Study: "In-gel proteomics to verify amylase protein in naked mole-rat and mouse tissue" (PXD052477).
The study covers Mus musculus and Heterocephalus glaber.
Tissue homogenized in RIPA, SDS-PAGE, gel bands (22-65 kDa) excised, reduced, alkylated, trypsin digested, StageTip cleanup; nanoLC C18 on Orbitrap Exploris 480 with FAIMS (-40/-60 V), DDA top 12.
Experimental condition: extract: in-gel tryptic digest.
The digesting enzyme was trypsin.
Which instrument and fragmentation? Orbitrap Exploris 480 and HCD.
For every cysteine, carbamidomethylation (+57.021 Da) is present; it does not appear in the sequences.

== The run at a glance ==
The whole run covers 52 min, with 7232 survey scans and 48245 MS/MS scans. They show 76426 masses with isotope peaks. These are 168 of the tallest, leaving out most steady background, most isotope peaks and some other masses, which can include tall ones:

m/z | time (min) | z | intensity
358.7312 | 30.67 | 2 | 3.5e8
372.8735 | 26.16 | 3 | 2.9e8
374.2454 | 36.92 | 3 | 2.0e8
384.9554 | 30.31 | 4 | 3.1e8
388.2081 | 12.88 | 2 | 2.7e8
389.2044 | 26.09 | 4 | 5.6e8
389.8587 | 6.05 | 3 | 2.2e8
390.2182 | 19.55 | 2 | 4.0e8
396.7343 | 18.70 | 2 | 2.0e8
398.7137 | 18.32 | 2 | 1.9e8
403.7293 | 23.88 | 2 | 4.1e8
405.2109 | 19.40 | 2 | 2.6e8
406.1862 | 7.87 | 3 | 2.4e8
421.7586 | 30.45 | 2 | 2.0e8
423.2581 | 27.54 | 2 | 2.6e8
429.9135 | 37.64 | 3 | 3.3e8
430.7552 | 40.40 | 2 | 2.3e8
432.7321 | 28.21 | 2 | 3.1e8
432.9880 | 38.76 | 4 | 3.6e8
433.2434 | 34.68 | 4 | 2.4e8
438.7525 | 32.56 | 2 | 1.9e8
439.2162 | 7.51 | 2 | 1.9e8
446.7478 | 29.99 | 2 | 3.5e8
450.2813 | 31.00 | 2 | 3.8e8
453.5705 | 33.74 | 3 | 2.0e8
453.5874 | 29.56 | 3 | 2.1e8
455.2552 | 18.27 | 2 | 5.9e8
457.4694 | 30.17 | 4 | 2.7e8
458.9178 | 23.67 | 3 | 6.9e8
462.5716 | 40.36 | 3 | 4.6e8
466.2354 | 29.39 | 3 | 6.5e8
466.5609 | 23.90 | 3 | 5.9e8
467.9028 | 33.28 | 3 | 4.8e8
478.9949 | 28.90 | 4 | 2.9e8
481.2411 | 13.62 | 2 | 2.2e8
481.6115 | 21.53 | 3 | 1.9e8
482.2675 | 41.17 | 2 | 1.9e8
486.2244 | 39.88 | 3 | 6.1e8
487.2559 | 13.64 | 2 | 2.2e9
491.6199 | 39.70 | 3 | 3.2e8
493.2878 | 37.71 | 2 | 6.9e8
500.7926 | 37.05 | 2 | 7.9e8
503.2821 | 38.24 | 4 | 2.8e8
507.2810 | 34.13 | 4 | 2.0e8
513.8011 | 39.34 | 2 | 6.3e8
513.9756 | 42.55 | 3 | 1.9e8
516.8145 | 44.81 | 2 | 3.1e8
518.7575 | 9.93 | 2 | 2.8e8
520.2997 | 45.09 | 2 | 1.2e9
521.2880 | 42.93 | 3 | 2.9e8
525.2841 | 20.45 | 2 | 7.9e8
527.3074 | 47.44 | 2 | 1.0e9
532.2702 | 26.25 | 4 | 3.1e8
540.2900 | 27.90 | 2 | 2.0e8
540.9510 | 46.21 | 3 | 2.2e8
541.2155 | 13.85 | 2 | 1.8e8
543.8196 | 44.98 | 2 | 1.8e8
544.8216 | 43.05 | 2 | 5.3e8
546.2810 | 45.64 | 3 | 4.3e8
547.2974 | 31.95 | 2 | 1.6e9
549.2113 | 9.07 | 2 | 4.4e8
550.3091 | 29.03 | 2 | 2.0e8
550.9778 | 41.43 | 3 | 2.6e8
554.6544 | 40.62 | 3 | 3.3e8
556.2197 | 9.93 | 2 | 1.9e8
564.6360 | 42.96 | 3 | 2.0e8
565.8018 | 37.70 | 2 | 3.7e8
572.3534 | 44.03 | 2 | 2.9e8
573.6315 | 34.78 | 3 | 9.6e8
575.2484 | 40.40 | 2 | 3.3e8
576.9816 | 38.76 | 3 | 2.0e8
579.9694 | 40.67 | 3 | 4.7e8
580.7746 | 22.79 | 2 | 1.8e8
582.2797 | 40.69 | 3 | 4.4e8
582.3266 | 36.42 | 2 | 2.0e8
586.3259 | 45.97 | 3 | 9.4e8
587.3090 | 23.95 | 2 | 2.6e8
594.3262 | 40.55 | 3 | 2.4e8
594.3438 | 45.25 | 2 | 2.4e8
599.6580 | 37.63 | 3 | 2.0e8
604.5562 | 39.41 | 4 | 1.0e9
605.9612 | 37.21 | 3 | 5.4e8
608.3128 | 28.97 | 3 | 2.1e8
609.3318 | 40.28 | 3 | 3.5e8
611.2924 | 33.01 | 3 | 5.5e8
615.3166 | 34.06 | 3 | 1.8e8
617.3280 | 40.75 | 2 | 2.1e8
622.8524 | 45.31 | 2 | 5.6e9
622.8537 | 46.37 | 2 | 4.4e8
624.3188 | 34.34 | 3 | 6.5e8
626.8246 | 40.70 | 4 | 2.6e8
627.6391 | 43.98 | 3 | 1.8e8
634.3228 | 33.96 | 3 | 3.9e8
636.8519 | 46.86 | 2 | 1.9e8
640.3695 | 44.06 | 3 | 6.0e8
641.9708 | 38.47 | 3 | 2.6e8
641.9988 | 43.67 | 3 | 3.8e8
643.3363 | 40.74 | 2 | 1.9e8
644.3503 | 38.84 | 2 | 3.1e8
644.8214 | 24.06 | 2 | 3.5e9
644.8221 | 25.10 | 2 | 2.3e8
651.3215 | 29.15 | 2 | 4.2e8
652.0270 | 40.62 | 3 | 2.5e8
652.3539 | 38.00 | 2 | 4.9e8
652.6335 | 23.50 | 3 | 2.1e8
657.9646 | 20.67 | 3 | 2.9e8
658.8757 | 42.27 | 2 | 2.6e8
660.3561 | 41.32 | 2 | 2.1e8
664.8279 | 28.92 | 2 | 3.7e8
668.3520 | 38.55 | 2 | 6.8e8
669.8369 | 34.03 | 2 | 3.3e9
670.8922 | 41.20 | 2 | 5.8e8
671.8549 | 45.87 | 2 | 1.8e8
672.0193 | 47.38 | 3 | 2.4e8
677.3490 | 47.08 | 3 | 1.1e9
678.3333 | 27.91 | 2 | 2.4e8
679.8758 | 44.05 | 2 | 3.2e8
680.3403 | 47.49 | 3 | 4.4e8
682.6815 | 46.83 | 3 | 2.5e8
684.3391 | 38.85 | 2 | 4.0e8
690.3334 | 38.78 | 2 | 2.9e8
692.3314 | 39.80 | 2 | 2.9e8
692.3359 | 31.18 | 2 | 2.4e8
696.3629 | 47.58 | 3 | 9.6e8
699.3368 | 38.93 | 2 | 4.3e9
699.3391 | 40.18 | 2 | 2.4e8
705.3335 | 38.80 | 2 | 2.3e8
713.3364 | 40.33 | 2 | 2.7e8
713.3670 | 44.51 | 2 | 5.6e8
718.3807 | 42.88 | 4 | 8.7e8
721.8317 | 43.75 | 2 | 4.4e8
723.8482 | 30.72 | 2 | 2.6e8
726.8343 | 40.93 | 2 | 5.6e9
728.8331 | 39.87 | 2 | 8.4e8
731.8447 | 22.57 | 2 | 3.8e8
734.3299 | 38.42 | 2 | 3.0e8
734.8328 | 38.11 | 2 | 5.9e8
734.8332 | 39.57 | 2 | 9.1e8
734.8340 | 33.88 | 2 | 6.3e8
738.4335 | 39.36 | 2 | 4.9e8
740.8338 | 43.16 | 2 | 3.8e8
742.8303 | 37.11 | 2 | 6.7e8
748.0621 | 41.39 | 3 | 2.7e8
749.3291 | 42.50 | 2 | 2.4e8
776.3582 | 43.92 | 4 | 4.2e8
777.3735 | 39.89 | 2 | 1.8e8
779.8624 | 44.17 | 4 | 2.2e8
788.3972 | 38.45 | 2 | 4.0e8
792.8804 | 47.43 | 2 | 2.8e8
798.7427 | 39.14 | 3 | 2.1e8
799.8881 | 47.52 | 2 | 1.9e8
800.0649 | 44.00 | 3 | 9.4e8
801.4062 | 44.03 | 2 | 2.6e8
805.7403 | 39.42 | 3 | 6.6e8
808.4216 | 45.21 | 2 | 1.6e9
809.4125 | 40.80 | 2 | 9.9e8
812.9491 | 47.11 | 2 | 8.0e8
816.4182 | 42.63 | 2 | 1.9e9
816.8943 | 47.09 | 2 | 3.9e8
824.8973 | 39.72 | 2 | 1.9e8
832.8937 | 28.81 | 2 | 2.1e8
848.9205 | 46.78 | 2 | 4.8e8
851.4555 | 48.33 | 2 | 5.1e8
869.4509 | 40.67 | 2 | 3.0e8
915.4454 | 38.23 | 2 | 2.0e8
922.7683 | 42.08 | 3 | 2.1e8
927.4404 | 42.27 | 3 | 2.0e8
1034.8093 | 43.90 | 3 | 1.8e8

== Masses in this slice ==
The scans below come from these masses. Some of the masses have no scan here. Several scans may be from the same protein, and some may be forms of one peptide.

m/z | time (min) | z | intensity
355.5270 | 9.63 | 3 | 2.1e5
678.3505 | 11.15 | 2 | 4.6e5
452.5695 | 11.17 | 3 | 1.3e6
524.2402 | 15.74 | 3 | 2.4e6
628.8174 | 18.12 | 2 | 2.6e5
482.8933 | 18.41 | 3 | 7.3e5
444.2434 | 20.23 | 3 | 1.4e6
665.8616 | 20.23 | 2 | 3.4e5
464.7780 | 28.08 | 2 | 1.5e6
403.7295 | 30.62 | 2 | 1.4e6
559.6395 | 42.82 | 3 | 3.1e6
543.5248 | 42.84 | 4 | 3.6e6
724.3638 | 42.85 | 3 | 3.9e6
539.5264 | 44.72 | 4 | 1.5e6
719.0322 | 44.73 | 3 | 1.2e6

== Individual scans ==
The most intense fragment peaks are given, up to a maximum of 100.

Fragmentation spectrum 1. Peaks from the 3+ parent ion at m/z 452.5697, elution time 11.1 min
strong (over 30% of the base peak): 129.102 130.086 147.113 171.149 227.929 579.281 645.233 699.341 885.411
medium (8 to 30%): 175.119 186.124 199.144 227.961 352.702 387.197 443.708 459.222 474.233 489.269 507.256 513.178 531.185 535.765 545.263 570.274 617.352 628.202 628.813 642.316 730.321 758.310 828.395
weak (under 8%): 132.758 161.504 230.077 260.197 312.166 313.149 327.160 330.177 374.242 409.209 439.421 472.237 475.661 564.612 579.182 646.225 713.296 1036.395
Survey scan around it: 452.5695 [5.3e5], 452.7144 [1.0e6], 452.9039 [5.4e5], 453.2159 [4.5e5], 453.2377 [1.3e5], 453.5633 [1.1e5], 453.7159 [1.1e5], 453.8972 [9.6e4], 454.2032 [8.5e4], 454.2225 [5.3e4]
Fragment annotation:
885.411,y9
171.149,a2
699.341,y7
579.281,y12^2
642.316,y6
507.256,y10^2
828.395,y8
387.197,y3
186.124,internal-GK
175.119,y1
474.233,y4
535.765,y11^2
199.144,b2
628.813,y13^2
570.274,y12-H2O^2
545.263,y5
313.149,y6-NH3^2
330.177,internal-SGKG
Top candidate: VVSGKGEGPASPDR
Confidence in the match: high, 99%

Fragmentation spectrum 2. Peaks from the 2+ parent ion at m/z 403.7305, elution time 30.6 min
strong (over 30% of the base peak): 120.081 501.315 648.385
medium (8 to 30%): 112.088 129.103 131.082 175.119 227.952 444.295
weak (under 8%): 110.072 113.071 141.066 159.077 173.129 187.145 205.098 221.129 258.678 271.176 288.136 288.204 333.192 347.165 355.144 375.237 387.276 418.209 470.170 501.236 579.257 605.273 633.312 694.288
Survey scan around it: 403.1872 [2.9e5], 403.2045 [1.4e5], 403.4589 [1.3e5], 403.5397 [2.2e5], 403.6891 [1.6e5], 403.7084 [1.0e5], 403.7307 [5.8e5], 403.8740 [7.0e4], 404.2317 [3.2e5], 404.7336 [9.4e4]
Fragment annotation:
501.315,y4
120.081,imm F
648.385,y5
175.119,y1
131.082,a2
112.088,imm R-NH3
159.077,b2
288.204,y2
271.176,y2-NH3
141.066,b2-H2O
288.136,b3-H2O
387.276,y3
Top candidate: GTFNVIR
Confidence in the match: high, 99%

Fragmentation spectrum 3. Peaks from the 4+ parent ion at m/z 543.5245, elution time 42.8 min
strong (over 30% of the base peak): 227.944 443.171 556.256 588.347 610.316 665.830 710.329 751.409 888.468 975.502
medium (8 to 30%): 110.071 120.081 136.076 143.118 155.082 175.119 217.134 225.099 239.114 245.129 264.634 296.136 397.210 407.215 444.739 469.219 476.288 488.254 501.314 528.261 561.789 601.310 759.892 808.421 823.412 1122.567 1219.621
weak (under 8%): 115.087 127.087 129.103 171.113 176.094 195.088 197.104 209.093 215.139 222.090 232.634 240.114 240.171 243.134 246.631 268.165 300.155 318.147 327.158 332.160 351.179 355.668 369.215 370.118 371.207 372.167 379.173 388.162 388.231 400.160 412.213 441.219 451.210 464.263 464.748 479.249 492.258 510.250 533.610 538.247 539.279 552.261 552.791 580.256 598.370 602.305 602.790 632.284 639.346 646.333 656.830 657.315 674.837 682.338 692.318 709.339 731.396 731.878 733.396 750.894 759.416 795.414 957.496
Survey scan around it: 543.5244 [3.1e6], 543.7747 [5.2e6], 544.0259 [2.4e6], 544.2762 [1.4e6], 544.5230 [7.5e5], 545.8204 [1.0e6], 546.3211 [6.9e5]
Fragment annotation:
610.316,y10^2
751.409,y6
556.256,b5
443.171,b4
710.329,b7
588.347,y5
975.502,y8
665.830,y11-H2O^2
888.468,y7
444.739,y7^2
488.254,y8^2
1219.621,y10
528.261,a5
561.789,y9^2
136.076,imm Y
823.412,b8
296.136,b3
239.114,b2
397.210,internal-PGLE
217.134,internal-PF-CO
110.071,imm H
759.892,y13^2
1122.567,y9
120.081,imm F
155.082,internal-PG
501.314,y4
808.421,y14^2
601.310,y10-H2O^2
245.129,internal-PF
407.215,y10^3
143.118,internal-GL-CO
225.099,internal-SH
175.119,y1
469.219,internal-PFSH
268.165,internal-LPG
646.333,b7-CH4SO
355.668,b7^2
492.258,b5-CH4SO
388.231,y3
795.414,a8
332.160,internal-PFS
327.158,b6^2
171.113,internal-GL
479.249,y8-H2O^2
539.279,y14^3
538.247,b5-H2O
674.837,y11^2
388.162,internal-SHY
692.318,b7-H2O
222.090,b4^2
759.416,b8-CH4SO
243.134,internal-LE
195.088,internal-HG
372.167,internal-FSH
682.338,a7
379.173,b4-CH4SO
733.396,y6-H2O
197.104,internal-SH-CO
215.139,internal-LE-CO
300.155,internal-GLE
957.496,y8-H2O
318.147,internal-GM(ox)L
632.284,internal-PFSHY
127.087,internal-PG-CO
371.207,y3-NH3
412.213,b8^2
Top candidate: THGM(ox)LPGLEPFSHYSLNVR
Confidence in the match: high, 99%

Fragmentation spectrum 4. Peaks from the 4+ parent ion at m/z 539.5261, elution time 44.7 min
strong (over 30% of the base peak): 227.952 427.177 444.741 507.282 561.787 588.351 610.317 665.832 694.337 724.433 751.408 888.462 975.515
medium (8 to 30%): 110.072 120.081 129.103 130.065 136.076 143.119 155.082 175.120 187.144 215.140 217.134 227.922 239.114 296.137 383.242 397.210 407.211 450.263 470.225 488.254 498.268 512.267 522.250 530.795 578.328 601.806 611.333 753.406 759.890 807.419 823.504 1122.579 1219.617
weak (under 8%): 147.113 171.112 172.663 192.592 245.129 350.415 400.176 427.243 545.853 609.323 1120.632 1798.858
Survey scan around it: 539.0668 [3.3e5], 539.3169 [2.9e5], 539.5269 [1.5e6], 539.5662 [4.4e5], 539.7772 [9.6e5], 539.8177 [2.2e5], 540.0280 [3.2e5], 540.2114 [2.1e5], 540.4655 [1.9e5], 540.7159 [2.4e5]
Compared with scan 3, this peptide measures about 15.99 Da lighter. Recurring here: scan 3's y8, y8^2, y9, y9^2, y10, y10^2, y10^3 and y13^2. Shifted by that mass: scan 3's b4 to 427.177, b7 to 694.337, b8 to 807.419.
Fragment annotation:
610.317,y10^2
751.408,y6
694.337,b7
588.351,y5
665.832,y11-H2O^2
888.462,y7
427.177,b4
444.741,y7^2
561.787,y9^2
975.515,y8
488.254,y8^2
296.137,b3
807.419,b8
136.076,imm Y
110.072,imm H
155.082,internal-PG
239.114,b2
1219.617,y10
120.081,imm F
217.134,internal-PF-CO
1122.579,y9
407.211,y10^3
522.250,b5-H2O
397.210,internal-PGLE
601.806,y10-NH3^2
175.120,y1
759.890,y13^2
143.119,internal-GL-CO
245.129,internal-PF
171.112,internal-GL
Top candidate: THGMLPGLEPFSHYSLNVR
Confidence in the match: high, 99%

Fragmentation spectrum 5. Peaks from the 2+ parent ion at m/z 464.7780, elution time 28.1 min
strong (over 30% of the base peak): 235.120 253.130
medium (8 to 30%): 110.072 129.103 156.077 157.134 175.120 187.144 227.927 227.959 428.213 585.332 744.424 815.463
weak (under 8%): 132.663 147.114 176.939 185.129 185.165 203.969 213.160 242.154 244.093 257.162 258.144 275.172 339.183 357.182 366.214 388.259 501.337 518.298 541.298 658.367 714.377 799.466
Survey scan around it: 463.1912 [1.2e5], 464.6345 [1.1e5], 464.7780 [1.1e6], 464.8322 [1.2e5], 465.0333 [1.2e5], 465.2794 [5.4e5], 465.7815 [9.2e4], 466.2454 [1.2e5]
Fragment annotation:
815.463,y7
744.424,y6
157.134,a2
129.103,y1-H2O
428.213,b4
185.129,b2
388.259,y3
275.172,y2
501.337,y4
258.144,y2-NH3
147.114,y1
541.298,b5
257.162,y2-H2O
Top candidate: LADQLIQK
Confidence in the match: high, 99%

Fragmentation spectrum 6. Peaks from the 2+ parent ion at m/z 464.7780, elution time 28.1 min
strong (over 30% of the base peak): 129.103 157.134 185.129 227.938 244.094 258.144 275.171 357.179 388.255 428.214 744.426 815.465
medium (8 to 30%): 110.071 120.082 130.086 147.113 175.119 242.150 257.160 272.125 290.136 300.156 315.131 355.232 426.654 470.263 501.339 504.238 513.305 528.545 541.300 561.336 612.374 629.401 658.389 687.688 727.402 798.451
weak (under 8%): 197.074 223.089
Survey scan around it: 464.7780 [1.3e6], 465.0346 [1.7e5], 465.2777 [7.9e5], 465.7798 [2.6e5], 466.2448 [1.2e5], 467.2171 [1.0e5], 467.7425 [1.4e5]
Same precursor as scan 5 and at about the same time. The peaks in common include scan 5's b4, b5, y1, y2, y3, y4, y6 and y7.
Fragment annotation:
744.426,y6
815.465,y7
157.134,a2
428.214,b4
357.179,internal-DQL
388.255,y3
275.171,y2
244.094,internal-DQ
258.144,y2-NH3
185.129,b2
129.103,y1-H2O
315.131,internal-ADQ
612.374,y5-NH3
257.160,y2-H2O
629.401,y5
501.339,y4
541.300,b5
147.113,y1
242.150,internal-QL
130.086,y1-NH3
470.263,internal-DQLI
727.402,y6-NH3
355.232,internal-QLI
513.305,a5
300.156,b3
Top candidate: LADQLIQK
Confidence in the match: high, 99%

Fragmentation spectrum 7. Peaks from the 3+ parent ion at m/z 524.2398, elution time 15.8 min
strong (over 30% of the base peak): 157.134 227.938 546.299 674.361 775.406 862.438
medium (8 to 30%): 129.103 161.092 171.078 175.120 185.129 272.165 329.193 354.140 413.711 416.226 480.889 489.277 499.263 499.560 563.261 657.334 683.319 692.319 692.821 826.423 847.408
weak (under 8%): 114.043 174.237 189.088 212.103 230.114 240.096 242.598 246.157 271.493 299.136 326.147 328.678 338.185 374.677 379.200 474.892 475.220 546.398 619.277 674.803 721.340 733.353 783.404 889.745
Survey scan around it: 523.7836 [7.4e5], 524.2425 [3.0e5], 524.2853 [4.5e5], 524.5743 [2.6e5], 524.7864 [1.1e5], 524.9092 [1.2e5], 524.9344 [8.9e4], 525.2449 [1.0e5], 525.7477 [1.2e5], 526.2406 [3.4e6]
Fragment annotation: -
Top candidate: unidentified
Several fragments fit a peptide of similar m/z: ALSTQGGSVAR, 2+, precursor 523.78. Ions: y1 175.120, b2 185.129, y2 246.157, y5 489.277, y6 546.299, y7 674.361, y8 775.406, y9 862.438

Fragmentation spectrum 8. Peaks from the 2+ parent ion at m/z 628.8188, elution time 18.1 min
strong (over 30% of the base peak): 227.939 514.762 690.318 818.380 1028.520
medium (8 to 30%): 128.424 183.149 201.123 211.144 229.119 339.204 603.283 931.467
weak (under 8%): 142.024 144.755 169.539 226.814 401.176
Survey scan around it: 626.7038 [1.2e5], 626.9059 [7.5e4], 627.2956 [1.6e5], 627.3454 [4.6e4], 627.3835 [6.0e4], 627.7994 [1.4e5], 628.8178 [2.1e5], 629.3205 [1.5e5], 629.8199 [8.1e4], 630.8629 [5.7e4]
Fragment annotation:
818.380,y8
690.318,y7
514.762,y10^2
1028.520,y10
603.283,y6
183.149,internal-PL-CO
339.204,internal-PLQ
931.467,y9
229.119,b2
211.144,internal-PL
201.123,a2
401.176,y8-NH3^2
Top candidate: VEPLQSGGGQER
Confidence in the match: fairly high, 90%

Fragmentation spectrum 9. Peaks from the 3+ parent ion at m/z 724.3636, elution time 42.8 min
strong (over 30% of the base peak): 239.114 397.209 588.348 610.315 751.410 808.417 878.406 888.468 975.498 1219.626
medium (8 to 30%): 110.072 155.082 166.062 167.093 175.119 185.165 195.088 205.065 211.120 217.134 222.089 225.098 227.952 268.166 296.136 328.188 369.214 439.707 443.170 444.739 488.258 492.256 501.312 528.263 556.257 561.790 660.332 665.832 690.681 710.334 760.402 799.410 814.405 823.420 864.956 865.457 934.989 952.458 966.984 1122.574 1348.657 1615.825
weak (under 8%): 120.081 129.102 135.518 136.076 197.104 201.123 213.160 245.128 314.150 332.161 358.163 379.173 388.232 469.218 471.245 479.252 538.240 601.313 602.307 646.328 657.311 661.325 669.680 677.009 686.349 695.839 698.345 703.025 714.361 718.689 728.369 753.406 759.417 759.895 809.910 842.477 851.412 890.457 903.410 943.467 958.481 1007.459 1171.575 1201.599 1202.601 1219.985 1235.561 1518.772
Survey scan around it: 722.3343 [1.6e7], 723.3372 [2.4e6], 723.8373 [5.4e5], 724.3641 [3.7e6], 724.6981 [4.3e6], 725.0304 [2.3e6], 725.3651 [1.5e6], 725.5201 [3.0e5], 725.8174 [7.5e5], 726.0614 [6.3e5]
The same neutral mass as scan 3, at another charge and at about the same time. The peaks in common include scan 3's y8, y8^2, y9, y9^2, y10, y10^2, y13^2 and y14^2.
Fragment annotation:
1219.626,y10
239.114,b2
808.417,y14^2
751.410,y6
610.315,y10^2
888.468,y7
588.348,y5
975.498,y8
397.209,internal-PGLE
110.072,imm H
195.088,internal-HG
556.257,b5
952.458,b9
443.170,b4
710.334,b7
296.136,b3
444.739,y7^2
528.263,a5
488.258,y8^2
205.065,internal-GM(ox)
1348.657,y11
167.093,internal-HG-CO
222.089,b4^2
665.832,y11-H2O^2
175.119,y1
492.256,b5-CH4SO
1122.574,y9
823.420,b8
211.120,a2
155.082,internal-PG
217.134,internal-PF-CO
865.457,y15^2 isotope
268.166,internal-LPG
501.312,y4
966.984,y17^2
799.410,y14-H2O^2
760.402,y13^2 isotope
934.989,y17-CH4SO^2
864.956,y15^2
225.098,internal-SH
561.790,y9^2
690.681,y18^3
1615.825,y14
379.173,b4-CH4SO
759.895,y13^2
1202.601,y10-NH3
245.128,internal-PF
332.161,internal-PFS
1201.599,y10-H2O
120.081,imm F
388.232,y3
759.417,b8-CH4SO
1518.772,y13
601.313,y10-H2O^2
136.076,imm Y
538.240,b5-H2O
646.328,b7-CH4SO
314.150,internal-PFS-H2O
958.481,y8-NH3
197.104,internal-SH-CO
479.252,y8-H2O^2
718.689,prec-NH3^3
201.123,internal-SL
469.218,internal-PFSH
Top candidate: THGM(ox)LPGLEPFSHYSLNVR
Confidence in the match: high, 99%

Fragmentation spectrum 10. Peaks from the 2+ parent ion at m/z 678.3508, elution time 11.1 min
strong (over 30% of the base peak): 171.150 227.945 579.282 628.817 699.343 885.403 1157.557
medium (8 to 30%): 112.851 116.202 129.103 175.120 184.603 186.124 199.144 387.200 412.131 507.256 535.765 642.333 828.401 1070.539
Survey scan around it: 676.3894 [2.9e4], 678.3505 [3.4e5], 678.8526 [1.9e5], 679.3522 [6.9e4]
Same neutral mass as scan 1, at another charge and at about the same time. The peaks in common include that scan's y1, y3, y7, y9, y10^2, y11^2, y12^2 and y13^2.
Fragment annotation:
885.403,y9
579.282,y12^2
1157.557,y12
699.343,y7
171.150,a2
628.817,y13^2
199.144,b2
507.256,y10^2
175.120,y1
186.124,internal-GK
535.765,y11^2
387.200,y3
Top candidate: VVSGKGEGPASPDR
Confidence in the match: high, 99%

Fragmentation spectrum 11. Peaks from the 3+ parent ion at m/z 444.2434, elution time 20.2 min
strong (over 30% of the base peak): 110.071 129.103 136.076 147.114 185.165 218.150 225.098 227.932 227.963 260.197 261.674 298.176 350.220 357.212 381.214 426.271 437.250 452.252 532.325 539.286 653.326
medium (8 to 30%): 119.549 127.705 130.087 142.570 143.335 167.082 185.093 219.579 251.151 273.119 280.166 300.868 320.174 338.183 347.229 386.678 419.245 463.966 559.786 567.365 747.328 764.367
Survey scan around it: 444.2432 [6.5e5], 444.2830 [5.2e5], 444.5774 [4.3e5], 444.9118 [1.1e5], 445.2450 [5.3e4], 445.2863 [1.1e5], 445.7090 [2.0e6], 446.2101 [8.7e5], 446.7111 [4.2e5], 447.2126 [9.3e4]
Fragment annotation:
147.114,y1
437.250,b4
218.150,y2
452.252,y4
129.103,y1-H2O
381.214,y3
532.325,b5-H2O
539.286,y5
653.326,y6
136.076,imm Y
110.071,imm H
225.098,internal-HS
350.220,b3
185.165,a2
130.087,y1-NH3
419.245,b4-H2O
251.151,internal-IH
338.183,internal-IHS
320.174,internal-IHS-H2O
559.786,y10^2
273.119,internal-NSA
764.367,y7-NH3
Top candidate: VIHSIQNSAYAK
Confidence in the match: high, 99%

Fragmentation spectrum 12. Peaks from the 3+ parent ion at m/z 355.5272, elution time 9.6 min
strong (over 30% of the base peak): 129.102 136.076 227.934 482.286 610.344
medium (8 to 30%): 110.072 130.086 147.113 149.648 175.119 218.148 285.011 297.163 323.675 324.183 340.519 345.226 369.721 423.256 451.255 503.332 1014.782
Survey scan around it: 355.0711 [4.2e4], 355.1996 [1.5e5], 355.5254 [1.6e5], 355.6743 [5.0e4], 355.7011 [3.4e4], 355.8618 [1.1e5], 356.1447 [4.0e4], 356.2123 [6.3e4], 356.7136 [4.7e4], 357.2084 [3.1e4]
Fragment annotation:
136.076,imm Y
610.344,y5
482.286,y4
345.226,y3
369.721,y6^2
175.119,y1
451.255,y7^2
110.072,imm H
297.163,y5-NH3^2
Top candidate: YYKQHGIR
Confidence in the match: high, 99%

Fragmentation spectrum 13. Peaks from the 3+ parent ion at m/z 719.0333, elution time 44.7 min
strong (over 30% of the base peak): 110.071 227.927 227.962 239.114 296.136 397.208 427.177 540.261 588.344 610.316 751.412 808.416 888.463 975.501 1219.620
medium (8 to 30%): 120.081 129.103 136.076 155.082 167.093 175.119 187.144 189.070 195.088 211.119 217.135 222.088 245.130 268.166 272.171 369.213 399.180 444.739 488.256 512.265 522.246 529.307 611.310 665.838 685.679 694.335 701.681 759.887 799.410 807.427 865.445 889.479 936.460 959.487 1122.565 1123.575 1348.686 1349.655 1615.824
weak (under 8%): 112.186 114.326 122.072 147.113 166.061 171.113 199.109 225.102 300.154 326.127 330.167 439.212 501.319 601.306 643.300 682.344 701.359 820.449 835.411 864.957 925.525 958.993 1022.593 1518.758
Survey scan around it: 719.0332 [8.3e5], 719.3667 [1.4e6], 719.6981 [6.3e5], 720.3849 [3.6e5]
Same neutral mass as scan 4, in a different charge state and at about the same time. Shared peaks include scan 4's y7, y7^2, y8, y8^2, y9, y10, y10^2 and y13^2.
Fragment annotation:
1219.620,y10
808.416,y14^2
239.114,b2
610.316,y10^2
751.412,y6
888.463,y7
540.261,b5
296.136,b3
397.208,internal-PGLE
975.501,y8
588.344,y5
427.177,b4
110.071,imm H
195.088,internal-HG
936.460,b9
694.335,b7
268.166,internal-LPG
120.081,imm F
444.739,y7^2
665.838,y11-H2O^2
167.093,internal-HG-CO
175.119,y1
136.076,imm Y
211.119,a2
512.265,a5
1123.575,y9 isotope
522.246,b5-H2O
155.082,internal-PG
1615.824,y14
488.256,y8^2
1122.565,y9
189.070,internal-GM
759.887,y13^2
399.180,a4
959.487,y17^2 isotope
217.135,internal-PF-CO
799.410,y14-H2O^2
807.427,b8
245.130,internal-PF
439.212,internal-HGML
1518.758,y13
501.319,y4
171.113,internal-GL
958.993,y17^2
864.957,y15^2
326.127,internal-HGM
300.154,internal-GLE
601.306,y10-H2O^2
Top candidate: THGMLPGLEPFSHYSLNVR
Confidence in the match: high, 99%

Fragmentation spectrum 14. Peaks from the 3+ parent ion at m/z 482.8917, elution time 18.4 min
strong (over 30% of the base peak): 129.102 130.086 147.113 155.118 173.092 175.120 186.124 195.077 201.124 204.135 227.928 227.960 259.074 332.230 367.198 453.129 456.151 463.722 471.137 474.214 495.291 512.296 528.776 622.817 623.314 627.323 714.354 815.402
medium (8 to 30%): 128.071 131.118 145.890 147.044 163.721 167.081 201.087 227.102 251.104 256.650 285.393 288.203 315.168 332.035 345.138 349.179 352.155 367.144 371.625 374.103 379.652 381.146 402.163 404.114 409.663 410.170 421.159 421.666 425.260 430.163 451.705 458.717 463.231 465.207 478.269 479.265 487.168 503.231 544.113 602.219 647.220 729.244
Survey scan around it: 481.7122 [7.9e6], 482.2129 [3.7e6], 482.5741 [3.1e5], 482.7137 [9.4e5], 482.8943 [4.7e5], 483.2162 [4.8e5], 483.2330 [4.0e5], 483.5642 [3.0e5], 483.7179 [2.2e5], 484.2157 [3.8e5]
Fragment annotation:
528.776,y9^2
714.354,y6
512.296,y4
815.402,y7
463.722,y8-NH3^2
627.323,y5
259.074,b2-NH3
175.120,y1
374.103,b3-NH3
463.231,y8-H2O^2
425.260,y3
256.650,y4^2
288.203,y2
Top candidate: QM(ox)DLQTSDSHLR
Confidence in the match: fairly high, 95%

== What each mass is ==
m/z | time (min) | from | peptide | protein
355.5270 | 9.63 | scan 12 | YYKQHGIR | Aco2
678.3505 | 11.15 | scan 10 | VVSGKGEGPASPDR | Nrcam
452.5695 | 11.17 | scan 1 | VVSGKGEGPASPDR | Nrcam
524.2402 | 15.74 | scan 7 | not assigned | -
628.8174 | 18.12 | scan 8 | VEPLQSGGGQER | Nfs1
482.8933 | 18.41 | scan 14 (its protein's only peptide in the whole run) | QM(ox)DLQTSDSHLR | PLEKHO1 (rests on one peptide)
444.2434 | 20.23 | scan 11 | VIHSIQNSAYAK | TUBG2
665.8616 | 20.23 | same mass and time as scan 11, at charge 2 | VIHSIQNSAYAK | TUBG2
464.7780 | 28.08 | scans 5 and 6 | LADQLIQK | Nfs1
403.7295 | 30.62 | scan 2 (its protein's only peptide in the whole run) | GTFNVIR | Hsd17b10 (rests on one peptide)
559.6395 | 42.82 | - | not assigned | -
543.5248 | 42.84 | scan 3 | THGM(ox)LPGLEPFSHYSLNVR | Nrcam
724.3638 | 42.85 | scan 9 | THGM(ox)LPGLEPFSHYSLNVR | Nrcam
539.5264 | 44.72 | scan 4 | THGMLPGLEPFSHYSLNVR | Nrcam
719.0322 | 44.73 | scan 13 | THGMLPGLEPFSHYSLNVR | Nrcam

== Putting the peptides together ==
- Scans 1, 3, 4, 9, 10 and 13: 2 peptides of Neuronal cell adhesion molecule (Nrcam, A0AAX6QSS5, Heterocephalus glaber). These scans cover residues 911-943 of its 1218 residues.
- Scans 5, 6 and 8: 2 peptides of Cysteine desulfurase (Nfs1, G5B845, Heterocephalus glaber). These scans cover residues 278-289 and 325-332 of its 457 residues.